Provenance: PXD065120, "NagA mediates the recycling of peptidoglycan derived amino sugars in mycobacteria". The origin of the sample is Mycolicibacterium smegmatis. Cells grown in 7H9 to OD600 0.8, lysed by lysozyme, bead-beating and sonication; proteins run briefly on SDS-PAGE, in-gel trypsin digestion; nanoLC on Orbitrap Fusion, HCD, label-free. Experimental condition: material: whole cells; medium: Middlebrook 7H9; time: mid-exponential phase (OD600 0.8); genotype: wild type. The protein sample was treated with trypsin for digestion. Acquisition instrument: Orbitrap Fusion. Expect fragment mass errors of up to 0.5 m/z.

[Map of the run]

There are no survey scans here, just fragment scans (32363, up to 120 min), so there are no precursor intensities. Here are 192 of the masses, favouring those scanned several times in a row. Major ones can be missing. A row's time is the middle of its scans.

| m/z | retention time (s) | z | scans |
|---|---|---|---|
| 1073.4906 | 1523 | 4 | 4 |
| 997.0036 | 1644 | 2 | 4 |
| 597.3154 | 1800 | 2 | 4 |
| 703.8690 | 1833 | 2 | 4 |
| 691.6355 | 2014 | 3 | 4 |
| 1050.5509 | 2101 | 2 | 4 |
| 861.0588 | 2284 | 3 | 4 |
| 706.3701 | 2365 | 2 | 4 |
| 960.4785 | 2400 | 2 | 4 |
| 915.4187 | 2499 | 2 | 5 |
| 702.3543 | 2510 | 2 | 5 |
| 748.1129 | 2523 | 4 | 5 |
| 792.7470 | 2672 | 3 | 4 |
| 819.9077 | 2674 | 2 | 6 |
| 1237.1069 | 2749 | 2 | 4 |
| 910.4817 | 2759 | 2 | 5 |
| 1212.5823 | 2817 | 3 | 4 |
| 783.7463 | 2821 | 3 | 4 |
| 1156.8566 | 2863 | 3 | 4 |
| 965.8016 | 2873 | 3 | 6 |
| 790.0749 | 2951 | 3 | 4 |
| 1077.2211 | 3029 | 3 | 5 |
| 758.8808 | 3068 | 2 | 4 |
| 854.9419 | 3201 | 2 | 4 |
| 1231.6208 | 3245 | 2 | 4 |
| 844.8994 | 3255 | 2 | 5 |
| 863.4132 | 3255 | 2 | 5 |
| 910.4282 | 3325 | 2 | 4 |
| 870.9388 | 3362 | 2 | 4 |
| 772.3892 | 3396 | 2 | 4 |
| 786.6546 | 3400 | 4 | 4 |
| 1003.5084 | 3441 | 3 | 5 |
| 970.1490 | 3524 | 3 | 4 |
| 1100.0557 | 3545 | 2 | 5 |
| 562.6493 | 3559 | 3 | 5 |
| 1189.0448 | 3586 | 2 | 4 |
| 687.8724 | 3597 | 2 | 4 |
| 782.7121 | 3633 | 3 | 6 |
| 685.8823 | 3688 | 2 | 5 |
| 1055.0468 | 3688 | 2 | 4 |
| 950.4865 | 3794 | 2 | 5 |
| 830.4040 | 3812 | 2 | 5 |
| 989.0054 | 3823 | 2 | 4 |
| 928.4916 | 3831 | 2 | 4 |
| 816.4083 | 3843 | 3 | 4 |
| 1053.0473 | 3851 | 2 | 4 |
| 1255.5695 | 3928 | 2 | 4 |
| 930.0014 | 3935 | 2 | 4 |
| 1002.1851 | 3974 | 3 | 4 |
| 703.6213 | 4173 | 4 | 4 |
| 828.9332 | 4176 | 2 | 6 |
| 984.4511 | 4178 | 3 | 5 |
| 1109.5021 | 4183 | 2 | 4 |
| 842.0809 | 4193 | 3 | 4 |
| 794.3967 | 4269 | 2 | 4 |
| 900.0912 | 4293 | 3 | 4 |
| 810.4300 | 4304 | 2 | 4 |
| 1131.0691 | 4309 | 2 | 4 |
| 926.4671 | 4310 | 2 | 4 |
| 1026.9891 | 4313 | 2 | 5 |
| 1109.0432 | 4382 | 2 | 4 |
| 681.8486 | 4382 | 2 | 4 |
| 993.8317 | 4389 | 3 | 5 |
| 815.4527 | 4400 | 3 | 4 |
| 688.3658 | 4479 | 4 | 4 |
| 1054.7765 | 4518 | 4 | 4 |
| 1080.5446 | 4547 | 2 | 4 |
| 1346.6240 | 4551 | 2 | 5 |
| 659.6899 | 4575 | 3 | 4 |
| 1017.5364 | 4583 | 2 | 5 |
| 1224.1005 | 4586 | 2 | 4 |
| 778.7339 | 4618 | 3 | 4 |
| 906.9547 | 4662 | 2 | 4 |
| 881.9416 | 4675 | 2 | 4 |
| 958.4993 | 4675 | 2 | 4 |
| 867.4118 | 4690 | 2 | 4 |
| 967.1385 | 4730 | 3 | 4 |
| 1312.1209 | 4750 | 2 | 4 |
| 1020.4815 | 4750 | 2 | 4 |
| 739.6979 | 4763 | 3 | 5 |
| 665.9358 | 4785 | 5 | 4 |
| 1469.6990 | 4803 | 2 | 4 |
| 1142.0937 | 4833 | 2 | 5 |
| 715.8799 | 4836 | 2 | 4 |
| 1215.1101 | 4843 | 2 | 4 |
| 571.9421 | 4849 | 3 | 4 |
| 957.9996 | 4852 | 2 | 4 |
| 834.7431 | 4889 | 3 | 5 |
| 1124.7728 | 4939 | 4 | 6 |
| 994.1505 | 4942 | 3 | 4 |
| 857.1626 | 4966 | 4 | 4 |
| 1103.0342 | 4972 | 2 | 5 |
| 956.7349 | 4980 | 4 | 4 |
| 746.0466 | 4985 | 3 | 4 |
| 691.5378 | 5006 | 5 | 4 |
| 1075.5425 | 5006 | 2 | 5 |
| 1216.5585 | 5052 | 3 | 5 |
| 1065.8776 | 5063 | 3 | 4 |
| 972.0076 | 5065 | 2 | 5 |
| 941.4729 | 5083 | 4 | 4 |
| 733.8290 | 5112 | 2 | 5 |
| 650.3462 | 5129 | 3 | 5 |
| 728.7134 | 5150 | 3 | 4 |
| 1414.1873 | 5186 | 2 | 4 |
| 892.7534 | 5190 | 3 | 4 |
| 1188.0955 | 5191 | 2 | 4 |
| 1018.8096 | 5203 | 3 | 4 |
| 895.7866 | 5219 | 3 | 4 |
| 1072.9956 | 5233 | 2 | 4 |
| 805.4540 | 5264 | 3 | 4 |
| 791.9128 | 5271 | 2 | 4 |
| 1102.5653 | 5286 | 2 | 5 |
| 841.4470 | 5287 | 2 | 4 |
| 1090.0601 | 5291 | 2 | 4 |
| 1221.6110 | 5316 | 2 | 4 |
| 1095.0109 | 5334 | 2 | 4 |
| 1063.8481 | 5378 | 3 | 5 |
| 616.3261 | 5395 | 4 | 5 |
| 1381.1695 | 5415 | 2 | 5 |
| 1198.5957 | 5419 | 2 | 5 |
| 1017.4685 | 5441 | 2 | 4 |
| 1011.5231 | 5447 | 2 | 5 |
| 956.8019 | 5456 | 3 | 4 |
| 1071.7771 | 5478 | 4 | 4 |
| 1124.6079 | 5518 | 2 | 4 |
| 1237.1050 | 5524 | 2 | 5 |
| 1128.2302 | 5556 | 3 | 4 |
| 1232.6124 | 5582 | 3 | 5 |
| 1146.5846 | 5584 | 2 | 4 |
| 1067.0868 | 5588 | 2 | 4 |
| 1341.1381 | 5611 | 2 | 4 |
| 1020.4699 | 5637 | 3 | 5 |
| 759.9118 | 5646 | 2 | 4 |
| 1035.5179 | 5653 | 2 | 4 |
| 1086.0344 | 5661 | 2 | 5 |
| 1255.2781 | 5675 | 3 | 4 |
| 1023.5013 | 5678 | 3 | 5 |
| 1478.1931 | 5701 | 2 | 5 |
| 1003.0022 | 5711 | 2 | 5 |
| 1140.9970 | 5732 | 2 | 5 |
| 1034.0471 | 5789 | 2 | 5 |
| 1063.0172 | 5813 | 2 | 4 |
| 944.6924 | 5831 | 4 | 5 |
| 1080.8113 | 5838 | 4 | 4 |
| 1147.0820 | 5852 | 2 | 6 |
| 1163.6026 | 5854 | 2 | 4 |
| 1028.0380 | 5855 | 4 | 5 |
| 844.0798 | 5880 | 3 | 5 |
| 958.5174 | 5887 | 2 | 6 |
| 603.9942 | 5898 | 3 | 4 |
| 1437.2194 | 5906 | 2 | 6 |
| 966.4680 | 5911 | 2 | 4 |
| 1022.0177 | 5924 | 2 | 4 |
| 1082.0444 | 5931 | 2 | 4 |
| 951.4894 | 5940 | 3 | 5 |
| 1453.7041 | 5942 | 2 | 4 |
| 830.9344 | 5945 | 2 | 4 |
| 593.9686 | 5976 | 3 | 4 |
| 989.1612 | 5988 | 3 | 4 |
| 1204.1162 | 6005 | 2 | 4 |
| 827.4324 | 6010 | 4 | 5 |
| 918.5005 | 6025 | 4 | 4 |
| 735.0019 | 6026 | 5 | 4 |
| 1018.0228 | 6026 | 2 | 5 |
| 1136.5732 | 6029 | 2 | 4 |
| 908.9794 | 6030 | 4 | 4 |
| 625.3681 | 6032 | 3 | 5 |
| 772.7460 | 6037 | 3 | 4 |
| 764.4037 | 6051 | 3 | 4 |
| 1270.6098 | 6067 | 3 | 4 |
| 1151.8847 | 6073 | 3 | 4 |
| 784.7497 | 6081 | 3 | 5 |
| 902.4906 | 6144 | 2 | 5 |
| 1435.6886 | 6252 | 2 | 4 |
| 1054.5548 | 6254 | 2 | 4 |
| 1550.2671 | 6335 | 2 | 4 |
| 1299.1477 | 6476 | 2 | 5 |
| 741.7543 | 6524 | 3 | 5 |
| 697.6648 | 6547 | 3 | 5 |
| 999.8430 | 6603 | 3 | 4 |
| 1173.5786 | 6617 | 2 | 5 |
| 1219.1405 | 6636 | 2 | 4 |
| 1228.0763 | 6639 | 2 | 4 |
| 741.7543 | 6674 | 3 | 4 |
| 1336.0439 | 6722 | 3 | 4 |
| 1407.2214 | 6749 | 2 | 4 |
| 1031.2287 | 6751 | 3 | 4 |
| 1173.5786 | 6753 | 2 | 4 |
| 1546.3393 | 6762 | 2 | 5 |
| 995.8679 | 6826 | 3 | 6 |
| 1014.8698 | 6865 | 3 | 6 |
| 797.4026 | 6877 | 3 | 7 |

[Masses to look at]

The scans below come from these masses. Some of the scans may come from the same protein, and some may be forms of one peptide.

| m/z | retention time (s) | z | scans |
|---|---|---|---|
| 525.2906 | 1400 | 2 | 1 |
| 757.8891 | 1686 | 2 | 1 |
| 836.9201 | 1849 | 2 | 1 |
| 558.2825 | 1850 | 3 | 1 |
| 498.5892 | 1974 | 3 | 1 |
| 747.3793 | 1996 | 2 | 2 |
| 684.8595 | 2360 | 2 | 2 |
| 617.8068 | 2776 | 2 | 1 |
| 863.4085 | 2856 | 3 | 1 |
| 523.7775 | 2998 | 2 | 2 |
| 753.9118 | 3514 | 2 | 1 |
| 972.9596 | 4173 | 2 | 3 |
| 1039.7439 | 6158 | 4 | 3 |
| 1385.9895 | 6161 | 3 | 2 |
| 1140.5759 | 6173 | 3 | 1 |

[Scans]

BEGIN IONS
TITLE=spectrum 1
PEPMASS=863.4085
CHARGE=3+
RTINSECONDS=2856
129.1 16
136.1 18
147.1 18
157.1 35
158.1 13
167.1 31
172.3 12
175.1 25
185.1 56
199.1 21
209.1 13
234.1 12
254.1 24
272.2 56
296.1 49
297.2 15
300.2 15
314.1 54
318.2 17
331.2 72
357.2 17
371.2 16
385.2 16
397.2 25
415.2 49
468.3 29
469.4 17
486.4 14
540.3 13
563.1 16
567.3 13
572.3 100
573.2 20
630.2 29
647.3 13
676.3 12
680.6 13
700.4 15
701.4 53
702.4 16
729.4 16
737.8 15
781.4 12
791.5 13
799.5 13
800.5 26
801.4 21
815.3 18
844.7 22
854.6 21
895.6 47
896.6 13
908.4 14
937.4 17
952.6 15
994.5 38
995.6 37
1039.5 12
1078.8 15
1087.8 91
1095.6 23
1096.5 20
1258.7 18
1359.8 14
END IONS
Best match: APDTESTAGGSQVQESTAAEANTPLR (0.90)
From: DUF8129 domain-containing protein (MSMEI_5197, I7GDX8)
Fragment annotation:
994.5  y20++
157.1  y1-H2O
468.3  y4-H2O
800.5  y7
175.1  y1
385.2  y3 or b4
486.4  y4
908.4  y18++

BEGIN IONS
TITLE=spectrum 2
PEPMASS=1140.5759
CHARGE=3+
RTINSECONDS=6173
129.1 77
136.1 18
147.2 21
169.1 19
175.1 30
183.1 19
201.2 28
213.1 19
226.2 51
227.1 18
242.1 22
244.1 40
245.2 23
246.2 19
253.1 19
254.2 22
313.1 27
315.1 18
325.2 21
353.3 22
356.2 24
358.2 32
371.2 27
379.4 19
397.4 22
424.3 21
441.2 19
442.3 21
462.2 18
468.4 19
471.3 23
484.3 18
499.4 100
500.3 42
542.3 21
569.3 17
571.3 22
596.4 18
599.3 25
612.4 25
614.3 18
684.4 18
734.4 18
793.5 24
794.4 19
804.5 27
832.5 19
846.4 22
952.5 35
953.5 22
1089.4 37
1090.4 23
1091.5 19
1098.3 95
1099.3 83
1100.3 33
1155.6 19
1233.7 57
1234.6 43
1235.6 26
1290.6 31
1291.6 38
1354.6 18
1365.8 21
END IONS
Best match: AFHDAGIEVILDVVYNHTAEGNHLGPTINFR (0.90)
From: Glycogen debranching enzyme GlgX (glgX, A0QX62)
Fragment annotation:
1098.3  b20++
1089.4  b20-H2O++
1290.6  y23++
175.1  y1
201.2  b2-H2O
804.5  y7
599.3  b6
356.2  b3
471.3  b4
571.3  a6
542.3  b5
832.5  y15++
136.1  imm(Y)
1354.6  y12

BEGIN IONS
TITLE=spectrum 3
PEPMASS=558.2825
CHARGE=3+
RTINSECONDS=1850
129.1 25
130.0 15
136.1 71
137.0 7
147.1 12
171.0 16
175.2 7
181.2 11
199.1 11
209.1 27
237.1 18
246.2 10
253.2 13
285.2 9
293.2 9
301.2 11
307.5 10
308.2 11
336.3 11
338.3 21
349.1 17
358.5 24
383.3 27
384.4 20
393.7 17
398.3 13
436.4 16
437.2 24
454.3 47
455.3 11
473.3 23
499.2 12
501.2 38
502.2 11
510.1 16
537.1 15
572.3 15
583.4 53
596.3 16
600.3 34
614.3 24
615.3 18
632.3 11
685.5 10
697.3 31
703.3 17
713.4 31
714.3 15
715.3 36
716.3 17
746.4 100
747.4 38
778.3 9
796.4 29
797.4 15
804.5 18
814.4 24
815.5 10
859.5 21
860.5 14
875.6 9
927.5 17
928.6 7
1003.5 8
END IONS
Best match: TPYHDTVIYEAHVK (0.99)
From: Glycogen debranching enzyme GlgX (glgX, A0QX62)
Fragment annotation:
746.4  y6
136.1  imm(Y)
583.4  y5
454.3  y4
747.4  y6 M+1
715.3  b6
697.3  b6-H2O
796.4  b7-H2O
383.3  y3
129.1  y1-H2O
358.5  b6++
614.3  b5
814.4  b7
859.5  y7
927.5  b8
716.3  b6 M+1
596.3  b5-H2O
171.0  a2
797.4  b7-H2O M+1
860.5  y7 M+1
147.1  y1
499.2  b4
199.1  b2
455.3  y4 M+1
181.2  b2-H2O
815.5  b7 M+1
246.2  y2
928.6  b8 M+1

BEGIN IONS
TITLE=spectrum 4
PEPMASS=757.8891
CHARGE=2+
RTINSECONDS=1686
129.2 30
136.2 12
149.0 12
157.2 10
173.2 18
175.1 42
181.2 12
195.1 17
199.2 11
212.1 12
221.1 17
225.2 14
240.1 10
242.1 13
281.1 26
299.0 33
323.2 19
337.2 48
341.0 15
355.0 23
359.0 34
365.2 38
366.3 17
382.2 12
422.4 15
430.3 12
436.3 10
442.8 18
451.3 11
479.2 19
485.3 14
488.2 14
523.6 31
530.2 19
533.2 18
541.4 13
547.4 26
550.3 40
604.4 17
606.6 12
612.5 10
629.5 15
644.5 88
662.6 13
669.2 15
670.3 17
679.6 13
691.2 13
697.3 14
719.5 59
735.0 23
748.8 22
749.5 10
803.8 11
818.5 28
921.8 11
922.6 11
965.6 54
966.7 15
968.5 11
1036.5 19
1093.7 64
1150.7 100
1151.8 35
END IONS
Best match: VGAHGGAFVTAPTSSR (0.99)
From: Transcriptional regulator, GntR family protein (MSMEG_2605, A0QVK4)
Fragment annotation:
1150.7  y12
644.5  y13++
1093.7  y11
719.5  y7
965.6  y9
337.2  a4
175.1  y1
550.3  b7
365.2  b4
1151.8  y12 M+1
129.2  a2
818.5  y8
547.4  y5
1036.5  y10
479.2  b6
966.7  y9 M+1
422.4  b5
697.3  b8
968.5  b11
451.3  a6
157.2  b2

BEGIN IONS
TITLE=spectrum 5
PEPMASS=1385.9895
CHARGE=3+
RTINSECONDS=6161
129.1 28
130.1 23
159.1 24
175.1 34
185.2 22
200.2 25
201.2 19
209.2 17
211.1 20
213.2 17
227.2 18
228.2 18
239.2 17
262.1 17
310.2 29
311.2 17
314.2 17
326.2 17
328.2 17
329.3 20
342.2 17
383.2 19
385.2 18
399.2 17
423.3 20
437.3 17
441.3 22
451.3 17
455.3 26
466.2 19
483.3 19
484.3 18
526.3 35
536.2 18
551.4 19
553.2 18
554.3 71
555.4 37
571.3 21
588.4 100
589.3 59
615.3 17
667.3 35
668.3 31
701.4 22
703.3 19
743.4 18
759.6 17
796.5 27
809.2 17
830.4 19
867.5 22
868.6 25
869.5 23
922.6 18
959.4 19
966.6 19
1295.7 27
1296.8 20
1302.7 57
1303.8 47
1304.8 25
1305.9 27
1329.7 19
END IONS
Best match: MLTHAIEAVGPDVLANTHQSGGGEDFSWYLEEIPGAMGR (0.90)
From: Amidohydrolase (MSMEG_1703, A0QT41)
Fragment annotation:
588.4  y6
554.3  b5
526.3  a5
667.3  b6
175.1  y1
796.5  b7
455.3  a4
159.1  imm(W)
701.4  y7
867.5  b8
571.3  y6-NH3
966.6  b9
483.3  b4
959.4  y9
830.4  y8
227.2  b2-H2O
536.2  b5-H2O
328.2  b3-H2O

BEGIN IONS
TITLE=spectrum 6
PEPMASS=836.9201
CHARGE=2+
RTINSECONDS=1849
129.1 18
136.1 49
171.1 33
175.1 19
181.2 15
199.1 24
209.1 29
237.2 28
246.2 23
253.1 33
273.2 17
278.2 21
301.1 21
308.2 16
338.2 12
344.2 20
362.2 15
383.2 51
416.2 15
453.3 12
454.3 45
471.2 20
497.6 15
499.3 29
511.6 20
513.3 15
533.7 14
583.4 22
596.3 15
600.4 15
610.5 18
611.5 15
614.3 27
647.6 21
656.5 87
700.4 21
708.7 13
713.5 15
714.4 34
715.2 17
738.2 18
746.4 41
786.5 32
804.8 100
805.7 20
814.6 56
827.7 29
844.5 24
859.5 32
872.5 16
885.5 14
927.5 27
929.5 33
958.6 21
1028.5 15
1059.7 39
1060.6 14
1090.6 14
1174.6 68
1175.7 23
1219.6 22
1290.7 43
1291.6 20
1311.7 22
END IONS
Same neutral mass as scan 3, in a different charge state and at about the same time. The peaks in common include that scan's b7, b8, y2, y3, y4, y5, y6 and y7.
Best match: TPYHDTVIYEAHVK (0.99)
From: Glycogen debranching enzyme GlgX (glgX, A0QX62)
Fragment annotation:
656.5  y11++
1174.6  y10
814.6  b7
383.2  y3
136.1  imm(Y)
454.3  y4
1290.7  b11
746.4  y6
1059.7  y9
714.4  b12++
171.1  a2
786.5  y13++
859.5  y7
499.3  b4
614.3  b5
927.5  b8
199.1  b2
246.2  y2
1175.7  y10 M+1
583.4  y5
1219.6  b10
1311.7  y11
958.6  y8
344.2  b3-H2O
1291.6  b11 M+1
471.2  a4
129.1  y1-H2O
610.5  b10++
362.2  b3
596.3  b5-H2O
181.2  b2-H2O
1090.6  b9
1060.6  y9 M+1

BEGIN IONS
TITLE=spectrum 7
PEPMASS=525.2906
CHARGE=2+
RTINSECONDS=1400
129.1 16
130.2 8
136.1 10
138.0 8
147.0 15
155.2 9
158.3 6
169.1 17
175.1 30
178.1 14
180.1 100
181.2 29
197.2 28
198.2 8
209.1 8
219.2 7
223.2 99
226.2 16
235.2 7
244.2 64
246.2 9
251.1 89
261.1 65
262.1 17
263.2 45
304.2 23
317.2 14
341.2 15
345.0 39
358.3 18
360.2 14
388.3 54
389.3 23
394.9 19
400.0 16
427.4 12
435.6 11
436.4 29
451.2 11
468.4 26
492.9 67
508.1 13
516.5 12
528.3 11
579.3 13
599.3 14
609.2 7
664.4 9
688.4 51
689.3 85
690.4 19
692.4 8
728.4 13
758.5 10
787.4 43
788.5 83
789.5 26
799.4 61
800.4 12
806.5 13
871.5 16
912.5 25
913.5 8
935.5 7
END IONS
Best match: HLAEAGLNPK (0.99)
From: Amidohydrolase (MSMEG_1703, A0QT41)
Fragment annotation:
223.2  a2
251.1  b2
788.5  b8-H2O
244.2  y2
799.4  y8
789.5  b8-H2O M+1
912.5  y9
304.2  b3-H2O
358.3  y3
226.2  y2-H2O
129.1  y1-H2O
341.2  y3-NH3
147.0  y1
599.3  y6
728.4  y7
579.3  b6
806.5  b8
800.4  y8 M+1
516.5  p-H2O++
451.2  b4
528.3  y5
692.4  b7
913.5  y9 M+1

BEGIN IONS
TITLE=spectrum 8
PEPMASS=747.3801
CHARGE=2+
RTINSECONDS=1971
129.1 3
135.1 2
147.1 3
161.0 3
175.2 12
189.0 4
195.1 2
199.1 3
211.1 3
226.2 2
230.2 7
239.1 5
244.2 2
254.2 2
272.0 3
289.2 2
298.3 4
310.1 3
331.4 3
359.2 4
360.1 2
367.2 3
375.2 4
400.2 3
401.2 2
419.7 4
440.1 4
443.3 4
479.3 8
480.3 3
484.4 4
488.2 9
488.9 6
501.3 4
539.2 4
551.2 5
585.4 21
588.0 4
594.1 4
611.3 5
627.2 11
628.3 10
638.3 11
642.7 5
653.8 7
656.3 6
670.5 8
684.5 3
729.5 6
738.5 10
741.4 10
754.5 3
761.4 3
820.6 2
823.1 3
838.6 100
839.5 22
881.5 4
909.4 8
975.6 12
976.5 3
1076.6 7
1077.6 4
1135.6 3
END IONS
Best match: GMTQTHPGVPEALR (0.99)
From: Glycogen debranching enzyme GlgX (glgX, A0QX62)
Fragment annotation:
838.6  y8
839.5  y8 M+1
585.4  y5
975.6  y9
175.2  y1
638.3  b6-H2O
741.4  y7
738.5  p-H2O++
488.2  y4
909.4  b9
1076.6  y10
656.3  b6
359.2  y3
1077.6  y10 M+1
501.3  b5-H2O
976.5  y9 M+1
684.5  y6
1135.6  b11
400.2  b4-H2O
161.0  a2

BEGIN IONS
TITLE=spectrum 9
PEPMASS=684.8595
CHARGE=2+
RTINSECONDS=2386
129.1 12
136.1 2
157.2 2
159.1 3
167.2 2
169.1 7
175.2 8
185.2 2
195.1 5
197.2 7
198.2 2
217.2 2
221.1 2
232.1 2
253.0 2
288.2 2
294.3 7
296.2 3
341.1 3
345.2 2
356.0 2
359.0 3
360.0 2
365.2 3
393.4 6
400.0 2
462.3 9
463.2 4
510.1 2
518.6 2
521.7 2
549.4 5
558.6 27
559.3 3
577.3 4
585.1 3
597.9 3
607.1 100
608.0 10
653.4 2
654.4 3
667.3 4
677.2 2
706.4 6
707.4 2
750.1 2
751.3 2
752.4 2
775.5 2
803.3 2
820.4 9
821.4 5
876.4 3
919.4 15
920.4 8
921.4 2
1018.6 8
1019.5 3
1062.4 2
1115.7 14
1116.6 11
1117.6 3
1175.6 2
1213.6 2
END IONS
Best match: GVPPVVNEDVSTR (0.99)
From: Amidohydrolase (MSMEG_1703, A0QT41)
Fragment annotation:
607.1  y11++
558.6  y10++
919.4  y8
1115.7  y10
129.1  a2
1116.6  y10 M+1
820.4  y7
462.3  y4
1018.6  y9
920.4  y8 M+1
175.2  y1
706.4  y6
821.4  y7 M+1
549.4  b6
577.3  y5
463.2  y4 M+1
1019.5  y9 M+1
707.4  y6 M+1
775.5  b8-NH3

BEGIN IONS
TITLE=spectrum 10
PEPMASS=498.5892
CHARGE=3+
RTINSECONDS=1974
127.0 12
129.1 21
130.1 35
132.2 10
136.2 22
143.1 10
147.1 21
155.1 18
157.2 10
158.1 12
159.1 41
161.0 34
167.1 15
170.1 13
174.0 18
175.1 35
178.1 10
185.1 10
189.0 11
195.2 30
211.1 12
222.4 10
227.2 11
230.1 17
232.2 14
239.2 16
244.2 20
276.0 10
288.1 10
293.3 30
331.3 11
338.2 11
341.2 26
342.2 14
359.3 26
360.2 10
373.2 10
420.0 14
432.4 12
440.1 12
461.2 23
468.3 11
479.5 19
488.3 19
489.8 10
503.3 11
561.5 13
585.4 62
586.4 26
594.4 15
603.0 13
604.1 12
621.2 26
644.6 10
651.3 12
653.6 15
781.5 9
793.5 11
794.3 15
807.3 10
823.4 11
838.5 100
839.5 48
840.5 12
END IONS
Same neutral mass as scan 8, in a different charge state and at about the same time. The peaks in common include that scan's y1, y3, y4, y5 and y8.
Best match: GMTQTHPGVPEALR (0.99)
From: Glycogen debranching enzyme GlgX (glgX, A0QX62)
Fragment annotation:
838.5  y8
585.4  y5
839.5  y8 M+1
175.1  y1
161.0  a2
341.2  y3-H2O
586.4  y5 M+1
359.3  y3
488.3  y4
653.6  y12++
420.0  y8++
603.0  y11++
189.0  b2
288.1  y2

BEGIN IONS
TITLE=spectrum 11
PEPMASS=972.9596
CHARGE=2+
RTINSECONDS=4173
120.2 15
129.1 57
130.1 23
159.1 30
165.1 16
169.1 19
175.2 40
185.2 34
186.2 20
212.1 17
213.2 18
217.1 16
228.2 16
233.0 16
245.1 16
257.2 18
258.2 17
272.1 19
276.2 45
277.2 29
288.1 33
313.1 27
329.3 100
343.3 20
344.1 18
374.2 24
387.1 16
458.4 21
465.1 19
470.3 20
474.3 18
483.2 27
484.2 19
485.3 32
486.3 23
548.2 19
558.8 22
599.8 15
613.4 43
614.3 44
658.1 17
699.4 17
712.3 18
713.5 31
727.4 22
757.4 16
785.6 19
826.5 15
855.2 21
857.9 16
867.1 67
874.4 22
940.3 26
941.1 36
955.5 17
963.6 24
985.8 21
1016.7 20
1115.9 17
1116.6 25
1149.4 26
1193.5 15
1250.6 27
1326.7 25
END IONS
Best match: VLPGGTGLTC[+57.0215]DFGPEDGPR (0.90)
From: Amidohydrolase (MSMEG_1703, A0QT41)
Fragment annotation:
329.3  y3
867.1  y17++
175.2  y1
185.2  a2
1250.6  y11
1149.4  y10
727.4  y7
874.4  y8
272.1  y2
213.2  b2
120.2  imm(F)

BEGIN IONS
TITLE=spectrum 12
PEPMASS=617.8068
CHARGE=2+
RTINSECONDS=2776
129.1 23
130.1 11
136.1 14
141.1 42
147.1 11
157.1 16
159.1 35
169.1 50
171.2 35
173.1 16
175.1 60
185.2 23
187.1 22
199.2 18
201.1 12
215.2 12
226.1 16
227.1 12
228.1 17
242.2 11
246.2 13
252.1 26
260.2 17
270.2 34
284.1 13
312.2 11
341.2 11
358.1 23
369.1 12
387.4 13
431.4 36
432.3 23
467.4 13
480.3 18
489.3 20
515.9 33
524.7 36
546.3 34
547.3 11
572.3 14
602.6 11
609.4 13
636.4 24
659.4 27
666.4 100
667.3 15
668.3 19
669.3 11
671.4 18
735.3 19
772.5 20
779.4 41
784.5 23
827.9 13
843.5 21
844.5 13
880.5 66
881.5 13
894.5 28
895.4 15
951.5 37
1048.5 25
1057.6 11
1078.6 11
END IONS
Best match: GEPATLGEFASR (0.99)
From: Glycogen debranching enzyme GlgX (glgX, A0QX62)
Fragment annotation:
666.4  y6
880.5  y8
175.1  y1
169.1  b2-H2O
779.4  y7
951.5  y9
524.7  y10++
159.1  a2
1048.5  y10
187.1  b2
480.3  y4
157.1  y1-H2O
667.3  y6 M+1
284.1  b3
881.5  y8 M+1

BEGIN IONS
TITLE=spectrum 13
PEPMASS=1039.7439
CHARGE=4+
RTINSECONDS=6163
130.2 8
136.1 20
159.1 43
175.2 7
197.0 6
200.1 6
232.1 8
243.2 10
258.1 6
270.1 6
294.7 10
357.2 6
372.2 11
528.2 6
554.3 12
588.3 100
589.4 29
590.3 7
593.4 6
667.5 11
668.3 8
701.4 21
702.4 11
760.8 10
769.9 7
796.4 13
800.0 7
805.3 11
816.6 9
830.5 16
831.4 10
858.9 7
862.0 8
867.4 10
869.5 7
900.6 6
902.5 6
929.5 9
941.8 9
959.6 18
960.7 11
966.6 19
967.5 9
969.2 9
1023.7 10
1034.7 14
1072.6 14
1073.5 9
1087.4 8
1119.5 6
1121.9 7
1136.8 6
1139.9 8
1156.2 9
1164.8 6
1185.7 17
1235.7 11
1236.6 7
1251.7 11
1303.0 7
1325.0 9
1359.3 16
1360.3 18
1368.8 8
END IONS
Same neutral mass as scan 5, at another charge and at about the same time. Recurring here: that scan's b5, b6, b9, y1, y6, y7, y8 and y9.
Best match: MLTHAIEAVGPDVLANTHQSGGGEDFSWYLEEIPGAMGR (0.90)
From: Amidohydrolase (MSMEG_1703, A0QT41)
Fragment annotation:
588.3  y6
159.1  imm(W)
589.4  y6 M+1
701.4  y7
136.1  imm(Y)
966.6  b9
959.6  y9
830.5  y8
1359.3  b27-H2O++
1034.7  b20-H2O++
1072.6  y10
796.4  b7 or b24+++
554.3  b5
667.5  b6
1235.7  y11 or b12
702.4  y7 M+1
960.7  y9 M+1
294.7  y6++
831.4  y8 M+1
1023.7  b10
867.4  b8 or b17++
1073.5  y10 M+1
941.8  y26+++
967.5  b9 M+1
1325.0  b26++
232.1  y2
175.2  y1

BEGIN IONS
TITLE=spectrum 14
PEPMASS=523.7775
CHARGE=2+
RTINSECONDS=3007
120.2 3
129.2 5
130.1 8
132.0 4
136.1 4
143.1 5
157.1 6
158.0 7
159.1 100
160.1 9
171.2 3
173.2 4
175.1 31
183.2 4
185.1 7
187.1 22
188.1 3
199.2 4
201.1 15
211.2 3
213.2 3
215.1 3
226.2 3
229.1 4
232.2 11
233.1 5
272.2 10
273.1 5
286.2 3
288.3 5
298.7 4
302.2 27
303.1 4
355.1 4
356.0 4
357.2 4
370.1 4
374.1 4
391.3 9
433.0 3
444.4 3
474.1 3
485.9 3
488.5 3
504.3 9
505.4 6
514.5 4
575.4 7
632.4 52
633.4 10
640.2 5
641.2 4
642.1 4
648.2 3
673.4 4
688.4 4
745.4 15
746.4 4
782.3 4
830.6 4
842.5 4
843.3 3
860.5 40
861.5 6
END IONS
Best match: SVDLGAITDR (0.99)
From: Amidohydrolase (MSMEG_1703, A0QT41)
Fragment annotation:
159.1  a2
632.4  y6
860.5  y8
175.1  y1
302.2  b3
187.1  b2
745.4  y7
633.4  y6 M+1
272.2  y2-H2O
391.3  y3
504.3  y4
575.4  y5
861.5  y8 M+1
157.1  y1-H2O
746.4  y7 M+1
374.1  y3-NH3
842.5  y8-H2O

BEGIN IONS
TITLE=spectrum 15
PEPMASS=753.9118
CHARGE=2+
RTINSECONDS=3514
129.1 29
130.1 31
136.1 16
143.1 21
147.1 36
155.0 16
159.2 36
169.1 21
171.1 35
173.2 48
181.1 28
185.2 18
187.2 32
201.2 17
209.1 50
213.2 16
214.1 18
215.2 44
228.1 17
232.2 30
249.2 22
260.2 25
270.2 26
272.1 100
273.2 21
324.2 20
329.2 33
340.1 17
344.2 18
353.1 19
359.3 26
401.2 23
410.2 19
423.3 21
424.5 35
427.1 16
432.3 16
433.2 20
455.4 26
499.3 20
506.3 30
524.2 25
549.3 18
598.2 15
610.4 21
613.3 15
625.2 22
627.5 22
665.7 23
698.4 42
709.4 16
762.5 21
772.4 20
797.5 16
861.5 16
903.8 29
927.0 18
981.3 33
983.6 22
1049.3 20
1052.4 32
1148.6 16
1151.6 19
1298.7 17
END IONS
Best match: HADVTPELDAVVLK (0.99)
From: Serine/threonine-protein kinase PknB (pknB, A0QNG1)
Fragment annotation:
209.1  b2
147.1  y1
130.1  y1-NH3
506.3  b5-H2O
129.1  y1-H2O
181.1  a2
359.3  y3
524.2  b5
260.2  y2
983.6  y9
423.3  b4
324.2  b3
1298.7  y12
432.3  b8++
1148.6  b11

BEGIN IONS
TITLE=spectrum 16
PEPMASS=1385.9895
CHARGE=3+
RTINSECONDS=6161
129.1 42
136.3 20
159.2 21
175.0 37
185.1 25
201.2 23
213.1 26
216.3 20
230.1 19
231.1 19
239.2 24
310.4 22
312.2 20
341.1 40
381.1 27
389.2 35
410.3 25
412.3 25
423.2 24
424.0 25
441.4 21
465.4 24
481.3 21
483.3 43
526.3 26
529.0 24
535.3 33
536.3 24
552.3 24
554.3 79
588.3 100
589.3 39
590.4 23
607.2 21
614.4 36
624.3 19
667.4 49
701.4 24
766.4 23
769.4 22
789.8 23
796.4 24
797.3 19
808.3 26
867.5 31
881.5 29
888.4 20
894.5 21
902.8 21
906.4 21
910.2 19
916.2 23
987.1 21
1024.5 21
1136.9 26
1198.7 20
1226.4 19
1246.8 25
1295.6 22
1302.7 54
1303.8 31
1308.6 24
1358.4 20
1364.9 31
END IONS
Same precursor as scan 5 and at about the same time. Shared peaks include scan 5's b4, b5, b6, b8, y1, y6 and y7.
Best match: MLTHAIEAVGPDVLANTHQSGGGEDFSWYLEEIPGAMGR (0.60); something else (0.40)
From: Amidohydrolase (MSMEG_1703, A0QT41), if the peptide is right
Fragment annotation:
588.3  y6
554.3  b5
667.4  b6
483.3  b4
589.3  y6 M+1
175.0  y1
867.5  b8
526.3  a5
796.4  b7 or b24+++
701.4  y7
159.2  imm(W)

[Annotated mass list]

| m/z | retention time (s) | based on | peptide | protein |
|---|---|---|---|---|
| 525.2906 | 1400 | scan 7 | HLAEAGLNPK | Amidohydrolase (A0QT41) |
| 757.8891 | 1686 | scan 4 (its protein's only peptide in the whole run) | VGAHGGAFVTAPTSSR | Transcriptional regulator, GntR family protein (A0QVK4) (rests on one peptide) |
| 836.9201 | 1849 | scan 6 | TPYHDTVIYEAHVK | glgX |
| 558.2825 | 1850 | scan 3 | TPYHDTVIYEAHVK | glgX |
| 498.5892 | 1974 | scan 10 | GMTQTHPGVPEALR | glgX |
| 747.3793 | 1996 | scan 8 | GMTQTHPGVPEALR | glgX |
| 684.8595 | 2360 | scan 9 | GVPPVVNEDVSTR | Amidohydrolase (A0QT41) |
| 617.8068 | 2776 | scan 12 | GEPATLGEFASR | glgX |
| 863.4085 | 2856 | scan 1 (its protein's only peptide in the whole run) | APDTESTAGGSQVQESTAAEANTPLR | DUF8129 domain-containing protein (I7GDX8) (rests on one peptide) |
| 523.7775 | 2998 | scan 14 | SVDLGAITDR | Amidohydrolase (A0QT41) |
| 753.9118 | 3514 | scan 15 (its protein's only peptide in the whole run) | HADVTPELDAVVLK | pknB (rests on one peptide) |
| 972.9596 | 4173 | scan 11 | VLPGGTGLTC[+57.0215]DFGPEDGPR | Amidohydrolase (A0QT41) |
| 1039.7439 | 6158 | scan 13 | MLTHAIEAVGPDVLANTHQSGGGEDFSWYLEEIPGAMGR | Amidohydrolase (A0QT41) |
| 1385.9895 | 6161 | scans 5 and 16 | MLTHAIEAVGPDVLANTHQSGGGEDFSWYLEEIPGAMGR | Amidohydrolase (A0QT41) |
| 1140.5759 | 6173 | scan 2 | AFHDAGIEVILDVVYNHTAEGNHLGPTINFR | glgX |

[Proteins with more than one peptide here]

- Scans 2, 3, 6, 8, 10 and 12: 4 peptides of Glycogen debranching enzyme GlgX (glgX, A0QX62). These scans cover residues 165-192, 271-301 and 430-441 of its 718 residues.
- Scans 5, 7, 9, 11, 13 and 14: 5 peptides of Amidohydrolase (MSMEG_1703, A0QT41). These scans cover residues 2-11, 47-75 and 298-349 of its 390 residues. Scan 16 may belong here too.